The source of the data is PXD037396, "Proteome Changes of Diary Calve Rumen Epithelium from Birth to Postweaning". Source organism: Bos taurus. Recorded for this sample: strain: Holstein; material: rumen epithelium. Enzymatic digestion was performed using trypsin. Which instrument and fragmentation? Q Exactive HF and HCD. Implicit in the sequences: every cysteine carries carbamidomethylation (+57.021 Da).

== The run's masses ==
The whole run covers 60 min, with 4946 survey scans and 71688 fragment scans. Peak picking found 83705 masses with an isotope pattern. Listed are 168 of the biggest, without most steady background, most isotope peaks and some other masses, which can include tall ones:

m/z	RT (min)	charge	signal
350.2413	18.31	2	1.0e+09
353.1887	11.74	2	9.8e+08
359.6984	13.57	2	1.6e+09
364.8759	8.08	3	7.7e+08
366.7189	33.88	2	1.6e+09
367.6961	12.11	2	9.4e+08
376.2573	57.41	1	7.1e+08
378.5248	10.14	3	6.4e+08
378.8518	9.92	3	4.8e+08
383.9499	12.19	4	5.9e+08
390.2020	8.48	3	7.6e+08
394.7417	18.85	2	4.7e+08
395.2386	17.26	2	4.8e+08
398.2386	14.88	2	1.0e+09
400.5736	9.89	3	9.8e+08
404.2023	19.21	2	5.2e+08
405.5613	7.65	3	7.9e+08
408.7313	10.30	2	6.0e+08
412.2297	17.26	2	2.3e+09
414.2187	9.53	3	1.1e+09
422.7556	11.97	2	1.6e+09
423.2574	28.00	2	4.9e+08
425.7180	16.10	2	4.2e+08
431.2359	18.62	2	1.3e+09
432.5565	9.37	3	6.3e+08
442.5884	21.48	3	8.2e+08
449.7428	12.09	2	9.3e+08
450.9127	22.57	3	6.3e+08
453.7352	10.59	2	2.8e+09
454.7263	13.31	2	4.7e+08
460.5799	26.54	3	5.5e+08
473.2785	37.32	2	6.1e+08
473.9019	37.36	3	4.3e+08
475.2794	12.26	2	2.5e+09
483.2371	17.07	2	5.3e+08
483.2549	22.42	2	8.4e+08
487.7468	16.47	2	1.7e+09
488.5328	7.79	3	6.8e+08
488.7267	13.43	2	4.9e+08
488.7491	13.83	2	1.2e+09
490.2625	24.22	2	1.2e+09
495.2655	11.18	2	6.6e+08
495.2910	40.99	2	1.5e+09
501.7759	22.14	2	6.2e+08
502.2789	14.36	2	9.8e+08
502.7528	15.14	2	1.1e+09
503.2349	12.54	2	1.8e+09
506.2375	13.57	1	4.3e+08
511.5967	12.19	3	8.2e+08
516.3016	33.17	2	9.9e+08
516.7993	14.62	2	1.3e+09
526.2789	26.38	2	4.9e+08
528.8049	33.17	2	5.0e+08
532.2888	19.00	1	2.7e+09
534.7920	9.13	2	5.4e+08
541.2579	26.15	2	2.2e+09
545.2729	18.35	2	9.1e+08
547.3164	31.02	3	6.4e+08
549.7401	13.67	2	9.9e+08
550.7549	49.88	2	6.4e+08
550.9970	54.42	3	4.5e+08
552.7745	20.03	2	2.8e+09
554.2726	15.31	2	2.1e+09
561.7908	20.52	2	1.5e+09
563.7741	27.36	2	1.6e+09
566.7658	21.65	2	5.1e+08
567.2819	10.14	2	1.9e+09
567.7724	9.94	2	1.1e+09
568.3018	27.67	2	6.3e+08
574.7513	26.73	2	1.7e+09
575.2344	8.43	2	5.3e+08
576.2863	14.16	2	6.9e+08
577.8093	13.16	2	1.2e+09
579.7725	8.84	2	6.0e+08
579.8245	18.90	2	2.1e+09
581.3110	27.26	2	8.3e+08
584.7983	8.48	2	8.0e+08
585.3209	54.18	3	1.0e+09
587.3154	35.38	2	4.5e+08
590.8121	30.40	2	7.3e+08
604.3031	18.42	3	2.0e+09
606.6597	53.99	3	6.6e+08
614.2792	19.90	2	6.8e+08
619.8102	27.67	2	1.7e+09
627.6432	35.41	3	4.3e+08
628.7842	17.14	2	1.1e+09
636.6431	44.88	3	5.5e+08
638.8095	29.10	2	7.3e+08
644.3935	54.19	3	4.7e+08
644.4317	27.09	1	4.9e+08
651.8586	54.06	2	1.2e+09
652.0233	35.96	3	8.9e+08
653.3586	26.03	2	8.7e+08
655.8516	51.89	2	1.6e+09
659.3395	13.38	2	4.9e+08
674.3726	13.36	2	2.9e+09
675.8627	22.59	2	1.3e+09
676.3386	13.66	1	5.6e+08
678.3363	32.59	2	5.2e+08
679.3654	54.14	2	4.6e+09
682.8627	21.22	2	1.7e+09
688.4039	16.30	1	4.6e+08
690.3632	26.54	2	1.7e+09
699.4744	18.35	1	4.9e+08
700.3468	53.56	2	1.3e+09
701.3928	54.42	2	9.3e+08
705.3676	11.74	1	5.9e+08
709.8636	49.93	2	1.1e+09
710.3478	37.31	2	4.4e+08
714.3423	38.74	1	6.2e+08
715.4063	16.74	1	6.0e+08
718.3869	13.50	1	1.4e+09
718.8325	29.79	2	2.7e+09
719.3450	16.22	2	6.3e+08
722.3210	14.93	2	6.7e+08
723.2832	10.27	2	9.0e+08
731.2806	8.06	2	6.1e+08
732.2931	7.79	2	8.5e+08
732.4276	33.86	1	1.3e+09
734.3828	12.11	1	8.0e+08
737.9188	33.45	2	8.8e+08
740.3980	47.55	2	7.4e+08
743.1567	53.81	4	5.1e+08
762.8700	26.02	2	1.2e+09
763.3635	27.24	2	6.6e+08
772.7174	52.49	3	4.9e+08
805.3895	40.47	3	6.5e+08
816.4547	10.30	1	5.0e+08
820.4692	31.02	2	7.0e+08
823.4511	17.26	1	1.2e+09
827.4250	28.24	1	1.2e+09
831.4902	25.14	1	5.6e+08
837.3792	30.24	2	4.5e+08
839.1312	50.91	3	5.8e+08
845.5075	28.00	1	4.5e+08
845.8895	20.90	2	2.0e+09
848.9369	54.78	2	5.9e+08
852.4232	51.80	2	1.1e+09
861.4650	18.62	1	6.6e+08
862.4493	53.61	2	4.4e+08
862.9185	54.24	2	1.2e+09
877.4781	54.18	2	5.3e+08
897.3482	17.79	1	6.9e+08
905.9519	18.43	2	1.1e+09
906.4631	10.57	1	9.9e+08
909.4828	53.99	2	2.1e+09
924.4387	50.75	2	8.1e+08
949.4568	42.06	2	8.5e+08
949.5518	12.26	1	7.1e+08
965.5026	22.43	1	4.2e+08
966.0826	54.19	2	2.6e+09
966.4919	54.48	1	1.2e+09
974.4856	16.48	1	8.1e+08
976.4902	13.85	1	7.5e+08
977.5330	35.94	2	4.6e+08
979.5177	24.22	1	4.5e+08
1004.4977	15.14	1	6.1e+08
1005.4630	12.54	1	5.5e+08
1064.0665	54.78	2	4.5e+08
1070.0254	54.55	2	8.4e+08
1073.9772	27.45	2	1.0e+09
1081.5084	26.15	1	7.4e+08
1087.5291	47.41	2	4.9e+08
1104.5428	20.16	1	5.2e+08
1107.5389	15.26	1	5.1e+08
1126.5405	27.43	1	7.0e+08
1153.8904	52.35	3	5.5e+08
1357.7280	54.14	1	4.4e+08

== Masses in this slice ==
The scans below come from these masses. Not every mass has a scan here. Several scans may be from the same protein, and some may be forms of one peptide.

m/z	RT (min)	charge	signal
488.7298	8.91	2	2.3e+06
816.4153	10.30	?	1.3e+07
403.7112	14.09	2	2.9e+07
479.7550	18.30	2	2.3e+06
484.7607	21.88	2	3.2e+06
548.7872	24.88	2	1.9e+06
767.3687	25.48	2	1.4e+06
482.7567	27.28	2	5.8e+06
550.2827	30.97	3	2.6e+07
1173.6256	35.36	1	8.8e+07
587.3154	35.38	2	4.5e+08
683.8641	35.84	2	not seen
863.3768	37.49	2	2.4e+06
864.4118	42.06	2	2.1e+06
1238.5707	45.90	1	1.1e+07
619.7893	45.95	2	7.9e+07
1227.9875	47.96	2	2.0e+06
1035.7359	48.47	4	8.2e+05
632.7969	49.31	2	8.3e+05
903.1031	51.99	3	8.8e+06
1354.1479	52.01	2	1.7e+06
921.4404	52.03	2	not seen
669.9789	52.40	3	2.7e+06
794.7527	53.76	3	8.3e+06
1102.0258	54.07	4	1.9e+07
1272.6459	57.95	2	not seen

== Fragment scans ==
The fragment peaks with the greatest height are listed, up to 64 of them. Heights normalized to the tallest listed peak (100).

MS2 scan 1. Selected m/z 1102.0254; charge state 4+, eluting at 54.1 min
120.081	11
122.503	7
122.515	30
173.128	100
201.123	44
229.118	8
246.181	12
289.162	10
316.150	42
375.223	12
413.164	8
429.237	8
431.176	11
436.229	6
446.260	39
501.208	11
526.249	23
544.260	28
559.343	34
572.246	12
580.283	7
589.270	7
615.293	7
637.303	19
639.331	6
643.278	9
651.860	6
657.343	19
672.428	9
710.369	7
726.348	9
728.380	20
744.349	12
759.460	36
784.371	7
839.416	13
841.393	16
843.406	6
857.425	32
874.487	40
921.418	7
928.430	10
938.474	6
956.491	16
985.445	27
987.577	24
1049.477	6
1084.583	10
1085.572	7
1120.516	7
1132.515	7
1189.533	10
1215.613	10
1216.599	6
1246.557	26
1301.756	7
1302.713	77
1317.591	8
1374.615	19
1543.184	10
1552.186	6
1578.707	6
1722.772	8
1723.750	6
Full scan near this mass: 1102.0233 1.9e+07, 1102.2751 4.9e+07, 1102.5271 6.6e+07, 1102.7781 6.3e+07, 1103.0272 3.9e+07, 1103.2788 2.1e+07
Best match: MFFDAELSQMQTHVSDTSVVLSM[Oxidation]DNNRSLDLDSIIAEVK selected as M+3 (15%); else MFFDAELSQM[Oxidation]QTHVSDTSVVLSMDNNRSLDLDSIIAEVK selected as M+3 (10%); else MFFDAELSQMQTHVSDTSVVLSM[Oxidation]DNN[Deamidated]RSLDLDSIIAEVK selected as M+2 (10%); else MFFDAELSQMQTHVSDTSVVLSM[Oxidation]DN[Deamidated]NRSLDLDSIIAEVK selected as M+2 (10%)
Assigned peaks for the leading candidate:
120.081	11	imm F
122.503	7	none
122.515	30	none
173.128	100	none
201.123	44	none
229.118	8	none
246.181	12	y2
289.162	10	none
316.150	42	internal-SLD
375.223	12	y3
413.164	8	none
429.237	8	y4-NH3
431.176	11	internal-DLDS
436.229	6	none
446.260	39	y4
501.208	11	none
526.249	23	none
544.260	28	none
559.343	34	y5
572.246	12	none
580.283	7	none
589.270	7	none
615.293	7	none
637.303	19	none
639.331	6	none
643.278	9	none
651.860	6	y12 2+
657.343	19	none
672.428	9	y6
710.369	7	none
726.348	9	none
728.380	20	none
744.349	12	none
759.460	36	y7
784.371	7	none
839.416	13	none
841.393	16	none
843.406	6	none
857.425	32	none
874.487	40	y8
921.418	7	none
928.430	10	none
938.474	6	none
956.491	16	none
985.445	27	none
987.577	24	y9
1049.477	6	none
1084.583	10	y10-H2O
1085.572	7	y10-NH3
1120.516	7	none
1132.515	7	none
1189.533	10	none
1215.613	10	none
1216.599	6	none
1246.557	26	none
1301.756	7	none
1302.713	77	y12
1317.591	8	none
1374.615	19	none
1543.184	10	none
1552.186	6	none
1578.707	6	none
1722.772	8	none
1723.750	6	none

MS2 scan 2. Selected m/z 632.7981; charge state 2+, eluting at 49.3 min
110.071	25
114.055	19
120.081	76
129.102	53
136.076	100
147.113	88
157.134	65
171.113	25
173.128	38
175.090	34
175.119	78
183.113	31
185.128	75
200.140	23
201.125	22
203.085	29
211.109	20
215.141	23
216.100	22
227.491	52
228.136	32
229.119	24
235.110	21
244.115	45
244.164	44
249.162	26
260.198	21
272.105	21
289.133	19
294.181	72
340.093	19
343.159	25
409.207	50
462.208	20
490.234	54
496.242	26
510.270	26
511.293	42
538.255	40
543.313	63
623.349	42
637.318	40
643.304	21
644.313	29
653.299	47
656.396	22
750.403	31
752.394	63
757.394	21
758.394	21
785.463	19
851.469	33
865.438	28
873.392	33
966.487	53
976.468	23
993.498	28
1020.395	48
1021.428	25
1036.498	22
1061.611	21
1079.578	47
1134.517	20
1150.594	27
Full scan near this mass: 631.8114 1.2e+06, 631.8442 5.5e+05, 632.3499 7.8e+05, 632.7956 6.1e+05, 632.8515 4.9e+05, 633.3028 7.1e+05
Best match: [Delta:H(2)C(2)]-NMQDLVEDFK (85%)
Assigned peaks:
110.071	25	none
114.055	19	none
120.081	76	imm F
129.102	53	y1-H2O
136.076	100	none
147.113	88	y1
157.134	65	none
171.113	25	none
173.128	38	none
175.090	34	none
175.119	78	none
183.113	31	none
185.128	75	none
200.140	23	none
201.125	22	none
203.085	29	none
211.109	20	none
215.141	23	none
216.100	22	none
227.491	52	none
228.136	32	none
229.119	24	none
235.110	21	none
244.115	45	a2
244.164	44	none
249.162	26	none
260.198	21	none
272.105	21	b2
289.133	19	none
294.181	72	y2
340.093	19	none
343.159	25	none
409.207	50	y3
462.208	20	none
490.234	54	none
496.242	26	none
510.270	26	none
511.293	42	none
538.255	40	y4
543.313	63	none
623.349	42	none
637.318	40	y5
643.304	21	none
644.313	29	none
653.299	47	none
656.396	22	none
750.403	31	y6
752.394	63	none
757.394	21	none
758.394	21	none
785.463	19	none
851.469	33	none
865.438	28	y7
873.392	33	none
966.487	53	none
976.468	23	y8-NH3
993.498	28	y8
1020.395	48	none
1021.428	25	none
1036.498	22	none
1061.611	21	none
1079.578	47	none
1134.517	20	none
1150.594	27	none

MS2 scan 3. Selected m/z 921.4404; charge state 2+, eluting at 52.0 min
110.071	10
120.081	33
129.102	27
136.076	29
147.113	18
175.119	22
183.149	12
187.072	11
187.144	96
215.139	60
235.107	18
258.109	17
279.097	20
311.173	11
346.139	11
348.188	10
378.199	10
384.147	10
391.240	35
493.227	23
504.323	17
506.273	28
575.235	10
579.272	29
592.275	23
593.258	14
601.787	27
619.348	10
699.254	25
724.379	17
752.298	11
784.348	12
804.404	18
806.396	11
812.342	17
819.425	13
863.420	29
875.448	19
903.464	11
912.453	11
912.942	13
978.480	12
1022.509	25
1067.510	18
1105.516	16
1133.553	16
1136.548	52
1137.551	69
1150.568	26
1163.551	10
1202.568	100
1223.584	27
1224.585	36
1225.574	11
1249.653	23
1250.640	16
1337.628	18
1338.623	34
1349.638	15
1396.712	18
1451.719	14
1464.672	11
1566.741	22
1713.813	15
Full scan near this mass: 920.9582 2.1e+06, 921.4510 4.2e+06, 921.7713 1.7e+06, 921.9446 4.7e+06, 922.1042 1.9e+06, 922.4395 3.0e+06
Best match: KFDLN[Deamidated]SPWEAFPAYR (90%)
Assigned peaks:
110.071	10	none
120.081	33	imm F
129.102	27	none
136.076	29	imm Y
147.113	18	none
175.119	22	y1
183.149	12	none
187.072	11	none
187.144	96	none
215.139	60	none
235.107	18	none
258.109	17	none
279.097	20	none
311.173	11	none
346.139	11	none
348.188	10	none
378.199	10	none
384.147	10	none
391.240	35	none
493.227	23	none
504.323	17	none
506.273	28	y4
575.235	10	none
579.272	29	none
592.275	23	none
593.258	14	none
601.787	27	none
619.348	10	none
699.254	25	none
724.379	17	y6
752.298	11	none
784.348	12	none
804.404	18	none
806.396	11	none
812.342	17	none
819.425	13	none
863.420	29	none
875.448	19	none
903.464	11	none
912.453	11	prec-H2O 2+
912.942	13	prec-NH3 2+
978.480	12	none
1022.509	25	none
1067.510	18	none
1105.516	16	none
1133.553	16	none
1136.548	52	y9
1137.551	69	y9 13C
1150.568	26	none
1163.551	10	none
1202.568	100	none
1223.584	27	y10
1224.585	36	y10 13C
1225.574	11	none
1249.653	23	none
1250.640	16	none
1337.628	18	none
1338.623	34	y11
1349.638	15	none
1396.712	18	none
1451.719	14	y12
1464.672	11	none
1566.741	22	y13
1713.813	15	y14
Further peaks fit a co-eluting peptide: TLYDFPGNDAEDLPFK/2 at m/z 921.43, with y1 147.11, b2 215.14, y4 504.32, y5 619.35, y7 819.43, y10 1105.52, y11 1202.57, y12 1349.64, y13 1464.67

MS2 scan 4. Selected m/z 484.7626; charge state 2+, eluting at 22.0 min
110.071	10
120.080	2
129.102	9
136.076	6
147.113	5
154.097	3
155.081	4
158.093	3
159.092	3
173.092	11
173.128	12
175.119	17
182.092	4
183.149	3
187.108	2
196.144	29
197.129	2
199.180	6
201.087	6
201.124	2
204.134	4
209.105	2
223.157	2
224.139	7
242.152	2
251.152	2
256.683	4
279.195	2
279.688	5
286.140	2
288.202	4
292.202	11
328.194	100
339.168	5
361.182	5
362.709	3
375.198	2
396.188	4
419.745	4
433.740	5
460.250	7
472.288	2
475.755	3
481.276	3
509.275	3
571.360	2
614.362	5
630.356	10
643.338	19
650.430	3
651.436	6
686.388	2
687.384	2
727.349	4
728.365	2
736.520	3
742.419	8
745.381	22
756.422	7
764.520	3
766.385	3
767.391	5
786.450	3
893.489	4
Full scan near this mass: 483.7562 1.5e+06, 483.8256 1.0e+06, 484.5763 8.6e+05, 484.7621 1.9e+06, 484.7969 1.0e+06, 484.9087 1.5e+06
Best match: unknown

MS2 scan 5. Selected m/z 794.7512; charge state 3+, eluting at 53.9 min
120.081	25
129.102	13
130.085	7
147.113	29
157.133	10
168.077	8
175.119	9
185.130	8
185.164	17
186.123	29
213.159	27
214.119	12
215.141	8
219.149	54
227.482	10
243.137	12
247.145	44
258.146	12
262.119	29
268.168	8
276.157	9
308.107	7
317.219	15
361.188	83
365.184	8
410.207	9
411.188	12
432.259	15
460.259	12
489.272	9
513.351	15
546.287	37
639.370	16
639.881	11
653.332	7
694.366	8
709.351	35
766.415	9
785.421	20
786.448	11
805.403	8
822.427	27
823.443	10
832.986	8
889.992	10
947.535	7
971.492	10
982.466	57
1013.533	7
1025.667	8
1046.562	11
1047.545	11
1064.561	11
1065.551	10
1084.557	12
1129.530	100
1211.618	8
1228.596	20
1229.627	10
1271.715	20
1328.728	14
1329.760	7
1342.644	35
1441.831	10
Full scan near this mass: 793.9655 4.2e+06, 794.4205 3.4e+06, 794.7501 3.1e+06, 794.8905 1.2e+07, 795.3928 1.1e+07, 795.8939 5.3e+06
Best match: VLVIGLGNSGCDIASELSHIAEK (60%)
Assigned peaks:
120.081	25	none
129.102	13	y1-H2O
130.085	7	y1-NH3
147.113	29	y1
157.133	10	none
168.077	8	none
175.119	9	none
185.130	8	none
185.164	17	a2
186.123	29	none
213.159	27	b2
214.119	12	none
215.141	8	none
219.149	54	none
227.482	10	none
243.137	12	none
247.145	44	none
258.146	12	y2-H2O
262.119	29	none
268.168	8	none
276.157	9	y2
308.107	7	none
317.219	15	none
361.188	83	none
365.184	8	none
410.207	9	none
411.188	12	none
432.259	15	none
460.259	12	none
489.272	9	none
513.351	15	none
546.287	37	none
639.370	16	none
639.881	11	none
653.332	7	none
694.366	8	none
709.351	35	none
766.415	9	none
785.421	20	none
786.448	11	none
805.403	8	none
822.427	27	none
823.443	10	none
832.986	8	none
889.992	10	none
947.535	7	none
971.492	10	none
982.466	57	none
1013.533	7	y9
1025.667	8	none
1046.562	11	none
1047.545	11	none
1064.561	11	none
1065.551	10	none
1084.557	12	y10
1129.530	100	none
1211.618	8	none
1228.596	20	none
1229.627	10	none
1271.715	20	none
1328.728	14	none
1329.760	7	none
1342.644	35	none
1441.831	10	none
Further peaks fit a co-eluting peptide: VFNVFCLYGNVEK/2 at m/z 794.89, with b2 247.15, b3 361.19, b4 460.26, y5 546.29, y6 709.35, y8 982.47, y9 1129.53, y10 1228.60, y11 1342.64

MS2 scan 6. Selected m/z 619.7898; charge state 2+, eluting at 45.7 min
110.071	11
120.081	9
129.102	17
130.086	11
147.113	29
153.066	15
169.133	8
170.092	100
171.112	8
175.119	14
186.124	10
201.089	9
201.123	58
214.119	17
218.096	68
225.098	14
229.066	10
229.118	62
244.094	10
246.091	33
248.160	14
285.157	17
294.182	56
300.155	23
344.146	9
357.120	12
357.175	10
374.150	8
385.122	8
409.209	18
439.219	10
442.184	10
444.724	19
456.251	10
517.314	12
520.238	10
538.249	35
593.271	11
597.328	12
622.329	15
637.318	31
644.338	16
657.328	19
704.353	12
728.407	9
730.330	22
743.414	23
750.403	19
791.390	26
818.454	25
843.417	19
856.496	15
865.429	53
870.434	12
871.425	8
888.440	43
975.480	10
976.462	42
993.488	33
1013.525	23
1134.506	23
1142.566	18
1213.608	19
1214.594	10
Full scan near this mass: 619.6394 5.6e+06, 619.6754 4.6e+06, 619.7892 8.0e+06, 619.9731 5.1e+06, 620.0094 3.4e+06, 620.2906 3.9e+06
Relative to scan 2, this peptide measures about 26.02 Da lighter. The peaks in common include scan 2's y1, y2, y3, y4, y5, y6, y7 and y8. Moved by the same mass: that scan's b2 to 246.09.
Best match: NMQDLVEDFK (99%)
Assigned peaks:
110.071	11	none
120.081	9	imm F
129.102	17	y1-H2O
130.086	11	y1-NH3
147.113	29	y1
153.066	15	none
169.133	8	none
170.092	100	none
171.112	8	none
175.119	14	none
186.124	10	none
201.089	9	none
201.123	58	none
214.119	17	none
218.096	68	a2
225.098	14	none
229.066	10	b2-NH3
229.118	62	none
244.094	10	none
246.091	33	b2
248.160	14	none
285.157	17	none
294.182	56	y2
300.155	23	none
344.146	9	internal-VED
357.120	12	b3-NH3
357.175	10	internal-QDL
374.150	8	b3
385.122	8	none
409.209	18	y3
439.219	10	none
442.184	10	none
444.724	19	none
456.251	10	none
517.314	12	none
520.238	10	y4-H2O
538.249	35	y4
593.271	11	none
597.328	12	none
622.329	15	none
637.318	31	y5
644.338	16	none
657.328	19	none
704.353	12	none
728.407	9	none
730.330	22	none
743.414	23	none
750.403	19	y6
791.390	26	none
818.454	25	none
843.417	19	none
856.496	15	none
865.429	53	y7
870.434	12	none
871.425	8	none
888.440	43	none
975.480	10	y8-H2O
976.462	42	y8-NH3
993.488	33	y8
1013.525	23	none
1134.506	23	none
1142.566	18	none
1213.608	19	none
1214.594	10	none
Further peaks fit a co-eluting peptide: VEAVNMAEGIIHDTETK/3 at m/z 619.64, with b2 229.12, y2 248.16, b3 300.16, y7 843.42, y9 1013.53, y10 1142.57, y11 1213.61

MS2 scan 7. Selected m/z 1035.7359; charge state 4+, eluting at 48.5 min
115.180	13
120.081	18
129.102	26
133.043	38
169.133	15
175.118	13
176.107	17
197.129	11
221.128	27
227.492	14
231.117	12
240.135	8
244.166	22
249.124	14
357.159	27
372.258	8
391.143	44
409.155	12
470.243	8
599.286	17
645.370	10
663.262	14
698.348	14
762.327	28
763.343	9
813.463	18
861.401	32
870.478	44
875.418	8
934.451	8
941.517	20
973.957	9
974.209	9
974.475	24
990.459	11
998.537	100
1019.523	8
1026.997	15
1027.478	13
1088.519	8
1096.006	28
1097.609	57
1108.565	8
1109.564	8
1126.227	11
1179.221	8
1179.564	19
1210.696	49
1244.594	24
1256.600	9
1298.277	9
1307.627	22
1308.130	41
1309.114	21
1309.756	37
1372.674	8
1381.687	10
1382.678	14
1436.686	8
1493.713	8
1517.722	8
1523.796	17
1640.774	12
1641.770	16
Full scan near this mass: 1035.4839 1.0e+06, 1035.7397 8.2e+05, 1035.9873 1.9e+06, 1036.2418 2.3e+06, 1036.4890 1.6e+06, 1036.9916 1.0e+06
Best match: FTCPVCLEVYEKPVQVPCGHVFCSACLQECLKPK (90%)
Assigned peaks:
115.180	13	none
120.081	18	imm F
129.102	26	y1-H2O
133.043	38	imm C(cam)
169.133	15	none
175.118	13	none
176.107	17	none
197.129	11	none
221.128	27	a2
227.492	14	none
231.117	12	b2-H2O
240.135	8	none
244.166	22	y2
249.124	14	b2
357.159	27	internal-CPV
372.258	8	y3
391.143	44	b3-H2O
409.155	12	b3
470.243	8	internal-PVCL
599.286	17	internal-PVCLE
645.370	10	y5
663.262	14	none
698.348	14	none
762.327	28	none
763.343	9	none
813.463	18	none
861.401	32	y14-H2O 2+
870.478	44	none
875.418	8	none
934.451	8	none
941.517	20	none
973.957	9	none
974.209	9	none
974.475	24	none
990.459	11	none
998.537	100	y8-NH3
1019.523	8	none
1026.997	15	none
1027.478	13	none
1088.519	8	none
1096.006	28	y18 2+
1097.609	57	none
1108.565	8	none
1109.564	8	none
1126.227	11	none
1179.221	8	y29 3+
1179.564	19	y29 3+ 13C
1210.696	49	none
1244.594	24	y31 3+
1256.600	9	none
1298.277	9	none
1307.627	22	y22 2+
1308.130	41	y22 2+ 13C
1309.114	21	none
1309.756	37	none
1372.674	8	none
1381.687	10	none
1382.678	14	none
1436.686	8	none
1493.713	8	y12
1517.722	8	y25 2+
1523.796	17	none
1640.774	12	y13
1641.770	16	y13 13C

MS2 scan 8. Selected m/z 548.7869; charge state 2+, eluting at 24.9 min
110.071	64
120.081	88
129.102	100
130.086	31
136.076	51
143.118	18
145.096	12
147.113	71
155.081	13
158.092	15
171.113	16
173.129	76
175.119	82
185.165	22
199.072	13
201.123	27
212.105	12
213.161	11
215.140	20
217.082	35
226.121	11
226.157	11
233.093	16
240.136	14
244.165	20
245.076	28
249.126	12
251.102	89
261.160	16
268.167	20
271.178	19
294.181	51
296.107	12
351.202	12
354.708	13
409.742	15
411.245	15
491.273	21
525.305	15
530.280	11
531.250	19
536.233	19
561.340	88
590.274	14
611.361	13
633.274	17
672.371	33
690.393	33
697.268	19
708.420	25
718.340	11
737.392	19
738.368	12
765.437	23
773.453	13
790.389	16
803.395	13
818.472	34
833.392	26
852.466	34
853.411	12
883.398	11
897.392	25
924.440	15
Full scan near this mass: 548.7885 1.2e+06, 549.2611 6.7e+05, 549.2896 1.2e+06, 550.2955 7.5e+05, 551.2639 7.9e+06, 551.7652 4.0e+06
Best match: DYKEPGIFK (99%)
Assigned peaks:
110.071	64	none
120.081	88	imm F
129.102	100	y1-H2O
130.086	31	y1-NH3
136.076	51	imm Y
143.118	18	none
145.096	12	none
147.113	71	y1
155.081	13	none
158.092	15	none
171.113	16	none
173.129	76	none
175.119	82	none
185.165	22	none
199.072	13	none
201.123	27	none
212.105	12	none
213.161	11	none
215.140	20	none
217.082	35	none
226.121	11	none
226.157	11	none
233.093	16	none
240.136	14	none
244.165	20	none
245.076	28	none
249.126	12	none
251.102	89	a2
261.160	16	none
268.167	20	internal-PGI
271.178	19	none
294.181	51	y2
296.107	12	none
351.202	12	none
354.708	13	none
409.742	15	y7 2+
411.245	15	none
491.273	21	y8 2+
525.305	15	none
530.280	11	none
531.250	19	none
536.233	19	b4
561.340	88	y5
590.274	14	none
611.361	13	none
633.274	17	none
672.371	33	y6-H2O
690.393	33	none
697.268	19	none
708.420	25	none
718.340	11	none
737.392	19	none
738.368	12	none
765.437	23	none
773.453	13	none
790.389	16	none
803.395	13	b7
818.472	34	y7
833.392	26	none
852.466	34	none
853.411	12	none
883.398	11	none
897.392	25	none
924.440	15	none

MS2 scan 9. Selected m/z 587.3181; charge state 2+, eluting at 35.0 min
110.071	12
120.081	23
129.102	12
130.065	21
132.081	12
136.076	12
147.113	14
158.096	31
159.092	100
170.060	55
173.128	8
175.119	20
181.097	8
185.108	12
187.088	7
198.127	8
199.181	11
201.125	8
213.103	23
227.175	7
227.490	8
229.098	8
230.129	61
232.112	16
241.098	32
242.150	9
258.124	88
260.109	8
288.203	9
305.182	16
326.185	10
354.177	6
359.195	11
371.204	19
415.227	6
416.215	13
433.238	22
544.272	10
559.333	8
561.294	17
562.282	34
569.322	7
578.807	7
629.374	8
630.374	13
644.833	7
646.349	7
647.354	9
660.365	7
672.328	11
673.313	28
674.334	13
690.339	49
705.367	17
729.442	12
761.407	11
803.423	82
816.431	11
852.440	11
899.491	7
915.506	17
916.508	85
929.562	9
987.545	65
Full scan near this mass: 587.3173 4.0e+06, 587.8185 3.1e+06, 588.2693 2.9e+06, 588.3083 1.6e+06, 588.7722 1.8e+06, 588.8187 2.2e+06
Best match: WALLQEQGTK (99%)
Assigned peaks:
110.071	12	none
120.081	23	none
129.102	12	y1-H2O
130.065	21	none
132.081	12	none
136.076	12	none
147.113	14	y1
158.096	31	none
159.092	100	imm W
170.060	55	none
173.128	8	none
175.119	20	none
181.097	8	none
185.108	12	none
187.088	7	none
198.127	8	none
199.181	11	internal-LL-CO
201.125	8	none
213.103	23	none
227.175	7	internal-LL
227.490	8	none
229.098	8	none
230.129	61	a2
232.112	16	none
241.098	32	none
242.150	9	internal-LQ
258.124	88	b2
260.109	8	none
288.203	9	none
305.182	16	y3
326.185	10	none
354.177	6	none
359.195	11	none
371.204	19	b3
415.227	6	y4-H2O
416.215	13	y4-NH3
433.238	22	y4
544.272	10	y5-H2O
559.333	8	none
561.294	17	none
562.282	34	y5
569.322	7	none
578.807	7	prec-NH3 2+
629.374	8	none
630.374	13	none
644.833	7	none
646.349	7	none
647.354	9	none
660.365	7	none
672.328	11	y6-H2O
673.313	28	y6-NH3
674.334	13	none
690.339	49	y6
705.367	17	none
729.442	12	none
761.407	11	none
803.423	82	y7
816.431	11	none
852.440	11	none
899.491	7	y8-NH3
915.506	17	none
916.508	85	y8
929.562	9	none
987.545	65	y9

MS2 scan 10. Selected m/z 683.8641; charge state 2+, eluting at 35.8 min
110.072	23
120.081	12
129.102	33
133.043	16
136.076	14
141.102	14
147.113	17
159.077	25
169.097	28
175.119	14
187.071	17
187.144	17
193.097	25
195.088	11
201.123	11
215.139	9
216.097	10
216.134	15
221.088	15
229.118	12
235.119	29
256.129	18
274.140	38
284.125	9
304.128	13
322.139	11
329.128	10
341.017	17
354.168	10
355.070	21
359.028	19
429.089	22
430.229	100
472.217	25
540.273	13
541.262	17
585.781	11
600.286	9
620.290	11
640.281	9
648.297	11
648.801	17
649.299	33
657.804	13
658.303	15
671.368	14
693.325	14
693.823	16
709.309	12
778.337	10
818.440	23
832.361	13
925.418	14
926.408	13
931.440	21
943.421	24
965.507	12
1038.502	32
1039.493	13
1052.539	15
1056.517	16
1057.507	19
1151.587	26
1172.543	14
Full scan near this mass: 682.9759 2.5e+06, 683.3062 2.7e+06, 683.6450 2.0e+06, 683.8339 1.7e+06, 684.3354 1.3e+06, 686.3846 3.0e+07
Best match: SKLAELEDALQK with a sodium ion in place of a proton (+21.982 Da) (unlocalised) (25%)
Assigned peaks:
110.072	23	none
120.081	12	none
129.102	33	y1-H2O
133.043	16	none
136.076	14	none
141.102	14	none
147.113	17	y1
159.077	25	none
169.097	28	none
175.119	14	none
187.071	17	none
187.144	17	none
193.097	25	none
195.088	11	none
201.123	11	none
215.139	9	none
216.097	10	none
216.134	15	b2
221.088	15	none
229.118	12	none
235.119	29	none
256.129	18	none
274.140	38	none
284.125	9	none
304.128	13	none
322.139	11	none
329.128	10	none
341.017	17	none
354.168	10	y6-H2O 2+
355.070	21	none
359.028	19	none
429.089	22	none
430.229	100	none
472.217	25	none
540.273	13	none
541.262	17	none
585.781	11	none
600.286	9	none
620.290	11	none
640.281	9	none
648.297	11	none
648.801	17	none
649.299	33	none
657.804	13	none
658.303	15	none
671.368	14	none
693.325	14	none
693.823	16	none
709.309	12	none
778.337	10	none
818.440	23	none
832.361	13	none
925.418	14	none
926.408	13	none
931.440	21	none
943.421	24	none
965.507	12	none
1038.502	32	y9
1039.493	13	none
1052.539	15	none
1056.517	16	none
1057.507	19	none
1151.587	26	y10
1172.543	14	none

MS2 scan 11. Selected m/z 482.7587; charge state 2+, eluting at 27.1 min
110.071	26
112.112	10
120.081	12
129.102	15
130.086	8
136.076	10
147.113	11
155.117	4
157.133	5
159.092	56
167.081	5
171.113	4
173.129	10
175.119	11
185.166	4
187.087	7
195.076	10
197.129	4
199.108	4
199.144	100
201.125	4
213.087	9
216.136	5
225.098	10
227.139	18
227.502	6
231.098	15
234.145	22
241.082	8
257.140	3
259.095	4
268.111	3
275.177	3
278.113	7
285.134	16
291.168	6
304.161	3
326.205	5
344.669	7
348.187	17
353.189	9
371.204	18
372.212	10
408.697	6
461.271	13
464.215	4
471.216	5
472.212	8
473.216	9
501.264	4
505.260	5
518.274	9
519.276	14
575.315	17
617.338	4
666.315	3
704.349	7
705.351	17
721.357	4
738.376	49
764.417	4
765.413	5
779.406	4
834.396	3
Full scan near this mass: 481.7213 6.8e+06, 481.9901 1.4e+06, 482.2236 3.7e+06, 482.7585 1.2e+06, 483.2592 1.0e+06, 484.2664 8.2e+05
Best match: [Delta:H(2)C(2)]-SLYNLGGSK (75%)
Assigned peaks:
110.071	26	none
112.112	10	none
120.081	12	none
129.102	15	y1-H2O
130.086	8	y1-NH3
136.076	10	imm Y
147.113	11	y1
155.117	4	none
157.133	5	none
159.092	56	none
167.081	5	none
171.113	4	none
173.129	10	none
175.119	11	none
185.166	4	none
187.087	7	none
195.076	10	none
197.129	4	none
199.108	4	none
199.144	100	a2
201.125	4	none
213.087	9	none
216.136	5	y2-H2O
225.098	10	none
227.139	18	b2
227.502	6	none
231.098	15	none
234.145	22	y2
241.082	8	none
257.140	3	none
259.095	4	none
268.111	3	none
275.177	3	none
278.113	7	none
285.134	16	none
291.168	6	y3
304.161	3	none
326.205	5	none
344.669	7	none
348.187	17	y4
353.189	9	none
371.204	18	none
372.212	10	none
408.697	6	none
461.271	13	y5
464.215	4	none
471.216	5	none
472.212	8	none
473.216	9	none
501.264	4	none
505.260	5	none
518.274	9	none
519.276	14	none
575.315	17	y6
617.338	4	none
666.315	3	none
704.349	7	none
705.351	17	none
721.357	4	y7-NH3
738.376	49	y7
764.417	4	none
765.413	5	none
779.406	4	none
834.396	3	none

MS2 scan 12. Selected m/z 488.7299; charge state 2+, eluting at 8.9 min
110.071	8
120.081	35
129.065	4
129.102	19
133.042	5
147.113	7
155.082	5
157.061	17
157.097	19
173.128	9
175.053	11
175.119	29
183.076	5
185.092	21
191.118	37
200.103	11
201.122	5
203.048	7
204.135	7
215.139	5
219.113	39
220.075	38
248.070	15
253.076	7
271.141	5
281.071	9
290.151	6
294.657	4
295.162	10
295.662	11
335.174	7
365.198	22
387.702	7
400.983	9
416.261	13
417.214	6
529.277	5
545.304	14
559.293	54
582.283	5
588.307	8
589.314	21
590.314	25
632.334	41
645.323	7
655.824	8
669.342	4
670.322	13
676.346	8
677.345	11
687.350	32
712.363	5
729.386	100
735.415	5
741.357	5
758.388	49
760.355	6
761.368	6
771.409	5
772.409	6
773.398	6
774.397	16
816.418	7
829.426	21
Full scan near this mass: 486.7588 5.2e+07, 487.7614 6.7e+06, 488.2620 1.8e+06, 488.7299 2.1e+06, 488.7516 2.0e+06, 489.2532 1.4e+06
Best match: CSPSEAAVR (99%)
Assigned peaks:
110.071	8	none
120.081	35	none
129.065	4	none
129.102	19	none
133.042	5	a1
147.113	7	none
155.082	5	none
157.061	17	none
157.097	19	none
173.128	9	none
175.053	11	none
175.119	29	y1
183.076	5	none
185.092	21	none
191.118	37	none
200.103	11	none
201.122	5	none
203.048	7	none
204.135	7	none
215.139	5	none
219.113	39	none
220.075	38	a2
248.070	15	b2
253.076	7	none
271.141	5	none
281.071	9	none
290.151	6	none
294.657	4	none
295.162	10	none
295.662	11	none
335.174	7	none
365.198	22	y7 2+
387.702	7	none
400.983	9	none
416.261	13	y4
417.214	6	none
529.277	5	none
545.304	14	y5
559.293	54	none
582.283	5	none
588.307	8	none
589.314	21	none
590.314	25	none
632.334	41	y6
645.323	7	none
655.824	8	none
669.342	4	none
670.322	13	none
676.346	8	none
677.345	11	none
687.350	32	none
712.363	5	y7-NH3
729.386	100	y7
735.415	5	none
741.357	5	none
758.388	49	none
760.355	6	none
761.368	6	none
771.409	5	none
772.409	6	none
773.398	6	none
774.397	16	none
816.418	7	y8
829.426	21	none

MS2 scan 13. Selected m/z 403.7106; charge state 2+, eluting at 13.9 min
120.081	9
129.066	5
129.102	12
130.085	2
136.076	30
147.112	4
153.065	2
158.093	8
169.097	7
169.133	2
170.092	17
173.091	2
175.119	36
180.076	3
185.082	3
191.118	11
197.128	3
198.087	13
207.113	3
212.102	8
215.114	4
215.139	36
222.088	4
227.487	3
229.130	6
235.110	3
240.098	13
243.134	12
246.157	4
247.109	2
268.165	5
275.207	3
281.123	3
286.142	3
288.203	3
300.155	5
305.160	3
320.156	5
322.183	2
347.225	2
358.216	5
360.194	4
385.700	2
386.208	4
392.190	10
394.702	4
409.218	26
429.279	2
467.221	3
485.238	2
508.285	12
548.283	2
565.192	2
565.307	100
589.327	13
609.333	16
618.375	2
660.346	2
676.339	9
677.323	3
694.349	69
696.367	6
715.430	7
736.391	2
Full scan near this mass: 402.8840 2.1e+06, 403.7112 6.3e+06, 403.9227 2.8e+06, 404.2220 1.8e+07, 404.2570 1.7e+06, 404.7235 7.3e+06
Best match: QS[Dehydrated]TVSFR (85%)
Assigned peaks:
120.081	9	imm F
129.066	5	none
129.102	12	none
130.085	2	none
136.076	30	none
147.112	4	none
153.065	2	none
158.093	8	y1-NH3
169.097	7	none
169.133	2	none
170.092	17	a2
173.091	2	none
175.119	36	y1
180.076	3	b2-H2O
185.082	3	none
191.118	11	none
197.128	3	none
198.087	13	b2
207.113	3	none
212.102	8	none
215.114	4	none
215.139	36	none
222.088	4	none
227.487	3	none
229.130	6	none
235.110	3	none
240.098	13	none
243.134	12	none
246.157	4	none
247.109	2	none
268.165	5	none
275.207	3	none
281.123	3	b3-H2O
286.142	3	none
288.203	3	none
300.155	5	none
305.160	3	y2-NH3
320.156	5	none
322.183	2	y2
347.225	2	none
358.216	5	none
360.194	4	none
385.700	2	none
386.208	4	none
392.190	10	y3-NH3
394.702	4	prec-H2O 2+
409.218	26	y3
429.279	2	none
467.221	3	b5-H2O
485.238	2	b5
508.285	12	y4
548.283	2	none
565.192	2	none
565.307	100	none
589.327	13	none
609.333	16	y5
618.375	2	none
660.346	2	y6-H2O
676.339	9	none
677.323	3	none
694.349	69	none
696.367	6	none
715.430	7	none
736.391	2	none

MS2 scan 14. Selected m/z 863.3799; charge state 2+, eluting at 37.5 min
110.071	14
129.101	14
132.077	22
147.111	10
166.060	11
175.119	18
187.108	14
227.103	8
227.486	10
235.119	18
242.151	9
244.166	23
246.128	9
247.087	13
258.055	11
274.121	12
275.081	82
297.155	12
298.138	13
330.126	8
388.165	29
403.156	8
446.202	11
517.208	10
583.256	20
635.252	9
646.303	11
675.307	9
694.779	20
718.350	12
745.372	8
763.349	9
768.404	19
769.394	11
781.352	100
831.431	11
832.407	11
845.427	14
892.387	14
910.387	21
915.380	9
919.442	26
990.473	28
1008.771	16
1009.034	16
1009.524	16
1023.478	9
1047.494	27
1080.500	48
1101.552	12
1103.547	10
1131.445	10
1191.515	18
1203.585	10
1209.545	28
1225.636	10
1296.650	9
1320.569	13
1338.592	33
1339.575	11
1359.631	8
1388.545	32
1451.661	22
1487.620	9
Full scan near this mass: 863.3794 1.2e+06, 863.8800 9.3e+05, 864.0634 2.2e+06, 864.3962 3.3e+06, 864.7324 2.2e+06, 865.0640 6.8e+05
Best match: NCLEEGLEPTCFEK (99%)
Assigned peaks:
110.071	14	none
129.101	14	y1-H2O
132.077	22	none
147.111	10	y1
166.060	11	none
175.119	18	none
187.108	14	none
227.103	8	internal-EP
227.486	10	none
235.119	18	none
242.151	9	none
244.166	23	none
246.128	9	internal-CL-CO
247.087	13	a2
258.055	11	b2-NH3
274.121	12	internal-CL
275.081	82	b2
297.155	12	none
298.138	13	none
330.126	8	none
388.165	29	b3
403.156	8	none
446.202	11	none
517.208	10	b4
583.256	20	y4
635.252	9	internal-PTCFE
646.303	11	none
675.307	9	none
694.779	20	none
718.350	12	none
745.372	8	none
763.349	9	y6-H2O
768.404	19	none
769.394	11	none
781.352	100	y6
831.431	11	none
832.407	11	none
845.427	14	none
892.387	14	y7-H2O
910.387	21	y7
915.380	9	none
919.442	26	none
990.473	28	none
1008.771	16	none
1009.034	16	none
1009.524	16	none
1023.478	9	y8
1047.494	27	none
1080.500	48	y9
1101.552	12	none
1103.547	10	none
1131.445	10	none
1191.515	18	y10-H2O
1203.585	10	none
1209.545	28	y10
1225.636	10	none
1296.650	9	none
1320.569	13	y11-H2O
1338.592	33	y11
1339.575	11	none
1359.631	8	none
1388.545	32	none
1451.661	22	y12
1487.620	9	none
Further peaks fit a co-eluting peptide: GAESEDARQEEADVLASSVSDAEPK/3 at m/z 864.06, with y2 244.17, y6 646.30, y7 745.37, y8 832.41, y9 919.44, y10 990.47, b13 1388.55, b14 1487.62

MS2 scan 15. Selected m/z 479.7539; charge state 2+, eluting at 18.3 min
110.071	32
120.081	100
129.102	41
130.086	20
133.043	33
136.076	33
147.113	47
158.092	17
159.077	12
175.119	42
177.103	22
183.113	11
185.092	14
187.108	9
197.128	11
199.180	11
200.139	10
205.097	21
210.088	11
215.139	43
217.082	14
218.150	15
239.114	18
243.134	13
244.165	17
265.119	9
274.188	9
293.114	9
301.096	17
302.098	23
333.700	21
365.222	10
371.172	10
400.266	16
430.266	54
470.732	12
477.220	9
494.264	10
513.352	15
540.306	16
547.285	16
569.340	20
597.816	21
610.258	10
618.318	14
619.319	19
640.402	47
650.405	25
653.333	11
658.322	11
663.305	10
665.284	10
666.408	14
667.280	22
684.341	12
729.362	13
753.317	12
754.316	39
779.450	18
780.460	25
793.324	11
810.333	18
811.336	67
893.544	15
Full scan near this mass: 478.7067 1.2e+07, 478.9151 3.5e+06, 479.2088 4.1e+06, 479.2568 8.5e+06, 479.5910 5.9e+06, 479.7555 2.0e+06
Best match: GTCPLPSVK (90%)
Assigned peaks:
110.071	32	none
120.081	100	none
129.102	41	y1-H2O
130.086	20	y1-NH3
133.043	33	imm C(cam)
136.076	33	none
147.113	47	y1
158.092	17	none
159.077	12	b2
175.119	42	none
177.103	22	none
183.113	11	none
185.092	14	none
187.108	9	none
197.128	11	none
199.180	11	none
200.139	10	none
205.097	21	none
210.088	11	none
215.139	43	none
217.082	14	none
218.150	15	none
239.114	18	none
243.134	13	none
244.165	17	none
265.119	9	none
274.188	9	none
293.114	9	none
301.096	17	b3-H2O
302.098	23	none
333.700	21	none
365.222	10	none
371.172	10	none
400.266	16	none
430.266	54	y4
470.732	12	none
477.220	9	none
494.264	10	none
513.352	15	none
540.306	16	none
547.285	16	none
569.340	20	none
597.816	21	none
610.258	10	none
618.318	14	none
619.319	19	none
640.402	47	y6
650.405	25	none
653.333	11	none
658.322	11	none
663.305	10	none
665.284	10	none
666.408	14	none
667.280	22	none
684.341	12	none
729.362	13	none
753.317	12	none
754.316	39	none
779.450	18	none
780.460	25	none
793.324	11	none
810.333	18	none
811.336	67	none
893.544	15	none

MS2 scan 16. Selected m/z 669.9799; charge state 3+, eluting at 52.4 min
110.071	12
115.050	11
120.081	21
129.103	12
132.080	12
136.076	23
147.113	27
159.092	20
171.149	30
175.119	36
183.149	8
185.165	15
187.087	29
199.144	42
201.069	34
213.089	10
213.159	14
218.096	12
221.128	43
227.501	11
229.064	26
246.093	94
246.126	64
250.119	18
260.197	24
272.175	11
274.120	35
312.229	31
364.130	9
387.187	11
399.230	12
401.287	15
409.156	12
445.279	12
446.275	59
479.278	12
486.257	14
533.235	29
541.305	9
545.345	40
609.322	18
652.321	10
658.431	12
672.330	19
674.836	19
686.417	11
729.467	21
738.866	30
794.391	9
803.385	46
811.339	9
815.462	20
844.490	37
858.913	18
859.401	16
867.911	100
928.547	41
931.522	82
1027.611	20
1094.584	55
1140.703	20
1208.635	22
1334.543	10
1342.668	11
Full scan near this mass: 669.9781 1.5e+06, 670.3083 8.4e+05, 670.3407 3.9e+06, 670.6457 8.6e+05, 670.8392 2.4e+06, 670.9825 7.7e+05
Best match: SWEEQMMEVGREDLIR (99%)
Assigned peaks:
110.071	12	none
115.050	11	none
120.081	21	none
129.103	12	none
132.080	12	none
136.076	23	none
147.113	27	none
159.092	20	imm W
171.149	30	none
175.119	36	y1
183.149	8	none
185.165	15	none
187.087	29	none
199.144	42	none
201.069	34	none
213.089	10	none
213.159	14	none
218.096	12	none
221.128	43	none
227.501	11	none
229.064	26	none
246.093	94	none
246.126	64	a2
250.119	18	none
260.197	24	none
272.175	11	none
274.120	35	b2
312.229	31	none
364.130	9	none
387.187	11	none
399.230	12	none
401.287	15	y3
409.156	12	none
445.279	12	none
446.275	59	none
479.278	12	y8 2+
486.257	14	none
533.235	29	none
541.305	9	none
545.345	40	none
609.322	18	y10 2+
652.321	10	none
658.431	12	none
672.330	19	none
674.836	19	y11 2+
686.417	11	none
729.467	21	none
738.866	30	y12 2+
794.391	9	y13-H2O 2+
803.385	46	y13 2+
811.339	9	none
815.462	20	none
844.490	37	none
858.913	18	y14-H2O 2+
859.401	16	y14-NH3 2+
867.911	100	y14 2+
928.547	41	none
931.522	82	none
1027.611	20	none
1094.584	55	none
1140.703	20	none
1208.635	22	none
1334.543	10	none
1342.668	11	none
Further peaks fit a co-eluting peptide: MNYSDAIVWLK/2 at m/z 670.34, with y1 147.11, b2 246.09, y2 260.20, b3 409.16, y3 446.28, y4 545.35, y5 658.43, y6 729.47, y7 844.49, y8 931.52, y9 1094.58, y10 1208.64

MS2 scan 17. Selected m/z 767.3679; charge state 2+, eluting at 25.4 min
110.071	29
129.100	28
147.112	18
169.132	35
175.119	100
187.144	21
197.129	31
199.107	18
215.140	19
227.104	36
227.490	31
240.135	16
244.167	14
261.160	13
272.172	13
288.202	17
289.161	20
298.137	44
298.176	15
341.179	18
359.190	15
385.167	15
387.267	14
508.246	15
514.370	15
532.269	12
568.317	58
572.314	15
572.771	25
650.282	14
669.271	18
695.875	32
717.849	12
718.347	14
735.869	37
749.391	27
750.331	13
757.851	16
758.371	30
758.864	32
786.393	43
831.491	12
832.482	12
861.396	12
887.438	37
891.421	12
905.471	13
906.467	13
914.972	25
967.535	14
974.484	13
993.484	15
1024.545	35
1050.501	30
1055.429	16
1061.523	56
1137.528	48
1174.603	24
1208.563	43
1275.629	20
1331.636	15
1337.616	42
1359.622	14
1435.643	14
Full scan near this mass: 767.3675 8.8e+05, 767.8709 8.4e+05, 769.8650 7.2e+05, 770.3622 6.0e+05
Best match: VPEASYTSMPGAAPR (99%)
Assigned peaks:
110.071	29	none
129.100	28	none
147.112	18	none
169.132	35	a2
175.119	100	y1
187.144	21	none
197.129	31	b2
199.107	18	none
215.140	19	none
227.104	36	none
227.490	31	none
240.135	16	internal-AAP
244.167	14	none
261.160	13	none
272.172	13	y2
288.202	17	none
289.161	20	none
298.137	44	internal-PEA
298.176	15	a3
341.179	18	none
359.190	15	none
385.167	15	none
387.267	14	none
508.246	15	none
514.370	15	none
532.269	12	none
568.317	58	y6
572.314	15	none
572.771	25	none
650.282	14	none
669.271	18	none
695.875	32	none
717.849	12	y14 2+
718.347	14	y14 2+ 13C
735.869	37	none
749.391	27	none
750.331	13	none
757.851	16	none
758.371	30	prec-H2O 2+
758.864	32	prec-NH3 2+
786.393	43	y8
831.491	12	none
832.482	12	none
861.396	12	none
887.438	37	y9
891.421	12	none
905.471	13	none
906.467	13	none
914.972	25	none
967.535	14	none
974.484	13	none
993.484	15	none
1024.545	35	none
1050.501	30	y10
1055.429	16	none
1061.523	56	none
1137.528	48	y11
1174.603	24	none
1208.563	43	y12
1275.629	20	none
1331.636	15	a14
1337.616	42	y13
1359.622	14	b14
1435.643	14	none

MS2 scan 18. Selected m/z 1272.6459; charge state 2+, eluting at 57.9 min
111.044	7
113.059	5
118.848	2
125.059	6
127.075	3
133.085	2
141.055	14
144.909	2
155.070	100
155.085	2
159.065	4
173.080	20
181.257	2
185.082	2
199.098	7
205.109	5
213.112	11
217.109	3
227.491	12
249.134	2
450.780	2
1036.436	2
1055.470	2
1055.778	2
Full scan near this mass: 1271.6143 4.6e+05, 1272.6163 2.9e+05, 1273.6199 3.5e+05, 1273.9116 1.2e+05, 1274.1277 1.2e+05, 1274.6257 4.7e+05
Best match: no peptide assigned

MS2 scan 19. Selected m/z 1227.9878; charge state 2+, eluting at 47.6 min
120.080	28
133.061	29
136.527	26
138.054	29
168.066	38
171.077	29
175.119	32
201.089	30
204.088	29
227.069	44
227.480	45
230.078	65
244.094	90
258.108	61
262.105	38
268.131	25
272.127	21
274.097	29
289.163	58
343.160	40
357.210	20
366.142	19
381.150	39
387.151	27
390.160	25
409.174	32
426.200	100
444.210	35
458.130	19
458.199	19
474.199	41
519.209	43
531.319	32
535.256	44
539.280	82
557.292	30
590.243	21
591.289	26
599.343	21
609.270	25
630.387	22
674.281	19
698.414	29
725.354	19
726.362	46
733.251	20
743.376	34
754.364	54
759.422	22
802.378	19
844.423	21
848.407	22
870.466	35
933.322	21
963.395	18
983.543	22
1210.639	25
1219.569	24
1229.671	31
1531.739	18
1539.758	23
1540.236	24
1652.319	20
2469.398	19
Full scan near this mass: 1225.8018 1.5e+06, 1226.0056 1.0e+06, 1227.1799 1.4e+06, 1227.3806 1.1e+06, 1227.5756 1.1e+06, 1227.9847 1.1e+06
Best match: DNLTLWTSDSAGEECDAAEGAEN (99%)
Assigned peaks:
120.080	28	none
133.061	29	y1
136.527	26	none
138.054	29	none
168.066	38	none
171.077	29	none
175.119	32	none
201.089	30	none
204.088	29	none
227.069	44	none
227.480	45	none
230.078	65	b2
244.094	90	y2-H2O
258.108	61	internal-AGE
262.105	38	y2
268.131	25	none
272.127	21	internal-AAE
274.097	29	none
289.163	58	none
343.160	40	b3
357.210	20	none
366.142	19	none
381.150	39	none
387.151	27	internal-AGEE
390.160	25	y4
409.174	32	none
426.200	100	b4-H2O
444.210	35	b4
458.130	19	none
458.199	19	none
474.199	41	none
519.209	43	y5
531.319	32	none
535.256	44	none
539.280	82	b5-H2O
557.292	30	b5
590.243	21	y6
591.289	26	none
599.343	21	none
609.270	25	none
630.387	22	none
674.281	19	none
698.414	29	none
725.354	19	b6-H2O
726.362	46	none
733.251	20	none
743.376	34	b6
754.364	54	none
759.422	22	none
802.378	19	none
844.423	21	b7
848.407	22	none
870.466	35	none
933.322	21	none
963.395	18	none
983.543	22	none
1210.639	25	none
1219.569	24	none
1229.671	31	none
1531.739	18	none
1539.758	23	none
1540.236	24	none
1652.319	20	none
2469.398	19	none

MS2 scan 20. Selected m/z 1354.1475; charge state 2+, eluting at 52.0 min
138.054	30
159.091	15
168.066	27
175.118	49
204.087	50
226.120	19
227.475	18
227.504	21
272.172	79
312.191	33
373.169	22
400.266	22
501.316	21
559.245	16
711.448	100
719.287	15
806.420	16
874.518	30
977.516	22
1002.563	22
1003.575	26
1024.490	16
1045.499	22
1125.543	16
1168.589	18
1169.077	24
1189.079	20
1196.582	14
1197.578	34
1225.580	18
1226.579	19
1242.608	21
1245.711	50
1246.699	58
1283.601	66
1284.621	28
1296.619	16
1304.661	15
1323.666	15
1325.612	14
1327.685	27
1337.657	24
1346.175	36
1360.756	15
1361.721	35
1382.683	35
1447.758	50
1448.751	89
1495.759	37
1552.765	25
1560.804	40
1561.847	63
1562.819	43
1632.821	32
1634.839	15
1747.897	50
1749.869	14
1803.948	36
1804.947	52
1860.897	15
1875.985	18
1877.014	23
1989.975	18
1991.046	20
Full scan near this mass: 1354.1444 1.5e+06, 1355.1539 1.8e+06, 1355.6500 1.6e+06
Best match: SGLDWCNAGWLSDGSVQYPITKPR (99%)
Assigned peaks:
138.054	30	none
159.091	15	imm W
168.066	27	none
175.118	49	y1
204.087	50	none
226.120	19	none
227.475	18	none
227.504	21	none
272.172	79	y2
312.191	33	internal-PIT
373.169	22	b4
400.266	22	y3
501.316	21	y4
559.245	16	b5
711.448	100	y6
719.287	15	b6
806.420	16	none
874.518	30	y7
977.516	22	none
1002.563	22	y8
1003.575	26	y8 13C
1024.490	16	none
1045.499	22	none
1125.543	16	none
1168.589	18	none
1169.077	24	none
1189.079	20	none
1196.582	14	none
1197.578	34	none
1225.580	18	y21 2+
1226.579	19	none
1242.608	21	none
1245.711	50	y11
1246.699	58	none
1283.601	66	none
1284.621	28	none
1296.619	16	none
1304.661	15	none
1323.666	15	none
1325.612	14	none
1327.685	27	none
1337.657	24	none
1346.175	36	none
1360.756	15	none
1361.721	35	none
1382.683	35	none
1447.758	50	y13
1448.751	89	none
1495.759	37	none
1552.765	25	none
1560.804	40	none
1561.847	63	none
1562.819	43	none
1632.821	32	none
1634.839	15	none
1747.897	50	none
1749.869	14	none
1803.948	36	y16
1804.947	52	y16 13C
1860.897	15	none
1875.985	18	none
1877.014	23	none
1989.975	18	none
1991.046	20	none

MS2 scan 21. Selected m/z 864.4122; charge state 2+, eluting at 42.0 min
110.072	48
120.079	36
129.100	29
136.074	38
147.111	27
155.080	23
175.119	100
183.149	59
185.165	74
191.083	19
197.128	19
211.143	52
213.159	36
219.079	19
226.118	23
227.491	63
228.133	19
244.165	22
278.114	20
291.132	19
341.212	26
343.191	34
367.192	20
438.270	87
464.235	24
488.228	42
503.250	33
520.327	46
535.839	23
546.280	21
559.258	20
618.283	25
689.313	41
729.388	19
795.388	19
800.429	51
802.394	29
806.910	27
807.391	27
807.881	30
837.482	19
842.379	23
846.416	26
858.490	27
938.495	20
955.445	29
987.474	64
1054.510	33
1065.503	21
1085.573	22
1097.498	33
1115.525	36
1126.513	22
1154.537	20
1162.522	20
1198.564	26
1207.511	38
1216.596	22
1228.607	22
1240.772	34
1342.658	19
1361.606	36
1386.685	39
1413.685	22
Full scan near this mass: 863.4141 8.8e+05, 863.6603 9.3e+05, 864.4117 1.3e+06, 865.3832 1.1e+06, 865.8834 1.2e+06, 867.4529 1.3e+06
Best match: [Delta:H(2)C(2)]-QCANLQNAIADAEQR (90%)
Assigned peaks:
110.072	48	none
120.079	36	none
129.100	29	none
136.074	38	none
147.111	27	none
155.080	23	b1
175.119	100	y1
183.149	59	none
185.165	74	none
191.083	19	none
197.128	19	none
211.143	52	none
213.159	36	none
219.079	19	none
226.118	23	none
227.491	63	none
228.133	19	none
244.165	22	none
278.114	20	none
291.132	19	none
341.212	26	none
343.191	34	none
367.192	20	none
438.270	87	none
464.235	24	none
488.228	42	none
503.250	33	y4
520.327	46	none
535.839	23	none
546.280	21	none
559.258	20	none
618.283	25	y5
689.313	41	y6
729.388	19	none
795.388	19	none
800.429	51	none
802.394	29	y7
806.910	27	none
807.391	27	none
807.881	30	none
837.482	19	none
842.379	23	none
846.416	26	none
858.490	27	none
938.495	20	none
955.445	29	none
987.474	64	y9
1054.510	33	none
1065.503	21	none
1085.573	22	none
1097.498	33	y10-H2O
1115.525	36	y10
1126.513	22	none
1154.537	20	none
1162.522	20	none
1198.564	26	none
1207.511	38	none
1216.596	22	none
1228.607	22	y11
1240.772	34	none
1342.658	19	y12
1361.606	36	none
1386.685	39	none
1413.685	22	y13

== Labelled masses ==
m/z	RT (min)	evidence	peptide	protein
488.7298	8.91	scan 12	CSPSEAAVR	HAPLN1
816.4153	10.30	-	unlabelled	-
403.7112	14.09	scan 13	QS[Dehydrated]TVSFR	KRT5 (or a close relative)
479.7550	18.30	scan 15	GTCPLPSVK	FMO3
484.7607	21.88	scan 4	unlabelled	-
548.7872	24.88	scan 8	DYKEPGIFK	FMO3
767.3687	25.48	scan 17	VPEASYTSMPGAAPR	PAG1
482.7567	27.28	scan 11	[Delta:H(2)C(2)]-SLYNLGGSK (uncertain)	KRT5 (or a close relative), if the peptide is right
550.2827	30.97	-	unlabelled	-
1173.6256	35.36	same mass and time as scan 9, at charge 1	WALLQEQGTK	KRT5 (or a close relative)
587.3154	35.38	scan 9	WALLQEQGTK	KRT5 (or a close relative)
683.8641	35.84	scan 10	SKLAELEDALQK with a sodium ion in place of a proton (+21.982 Da) (unlocalised) (only a guess)	KRT5 (or a close relative), if the peptide is right
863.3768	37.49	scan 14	NCLEEGLEPTCFEK	FMO3
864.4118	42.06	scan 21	[Delta:H(2)C(2)]-QCANLQNAIADAEQR	KRT5 (or a close relative)
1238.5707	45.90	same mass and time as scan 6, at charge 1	NMQDLVEDFK	KRT5 (or a close relative)
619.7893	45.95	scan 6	NMQDLVEDFK	KRT5 (or a close relative)
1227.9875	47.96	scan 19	DNLTLWTSDSAGEECDAAEGAEN	YWHAQ
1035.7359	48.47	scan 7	FTCPVCLEVYEKPVQVPCGHVFCSACLQECLKPK	RNF114
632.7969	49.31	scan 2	[Delta:H(2)C(2)]-NMQDLVEDFK	KRT5 (or a close relative)
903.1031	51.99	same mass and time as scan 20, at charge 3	SGLDWCNAGWLSDGSVQYPITKPR	HAPLN1
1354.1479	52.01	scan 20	SGLDWCNAGWLSDGSVQYPITKPR	HAPLN1
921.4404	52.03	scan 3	KFDLN[Deamidated]SPWEAFPAYR	NDUFS3
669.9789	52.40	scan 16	SWEEQMMEVGREDLIR	TFAM
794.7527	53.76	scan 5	VLVIGLGNSGCDIASELSHIAEK (uncertain)	FMO3, if the peptide is right
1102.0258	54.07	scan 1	MFFDAELSQMQTHVSDTSVVLSM[Oxidation]DNNRSLDLDSIIAEVK selected as M+3 (only a guess)	KRT5 (or a close relative), if the peptide is right
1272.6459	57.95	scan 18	unlabelled	-

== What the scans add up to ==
- Scans 2, 6, 9, 13 and 21: 4 peptides of Keratin, type II cytoskeletal 5 (KRT5, Q5XQN5). These scans cover residues 4-10, 201-210, 247-256 and 407-421 of its 601 residues. Scans 1, 10 and 11 may belong here too.
- Scans 8, 14 and 15: 3 peptides of Flavin-containing monooxygenase 3 (FMO3, Q8HYJ9). These scans cover residues 20-33, 175-183 and 395-403 of its 532 residues. Scan 5 may belong here too.
- Scans 12 and 20: 2 peptides of Hyaluronan and proteoglycan link protein 1 (HAPLN1, P55252). These scans cover residues 200-223 and 325-333 of its 354 residues.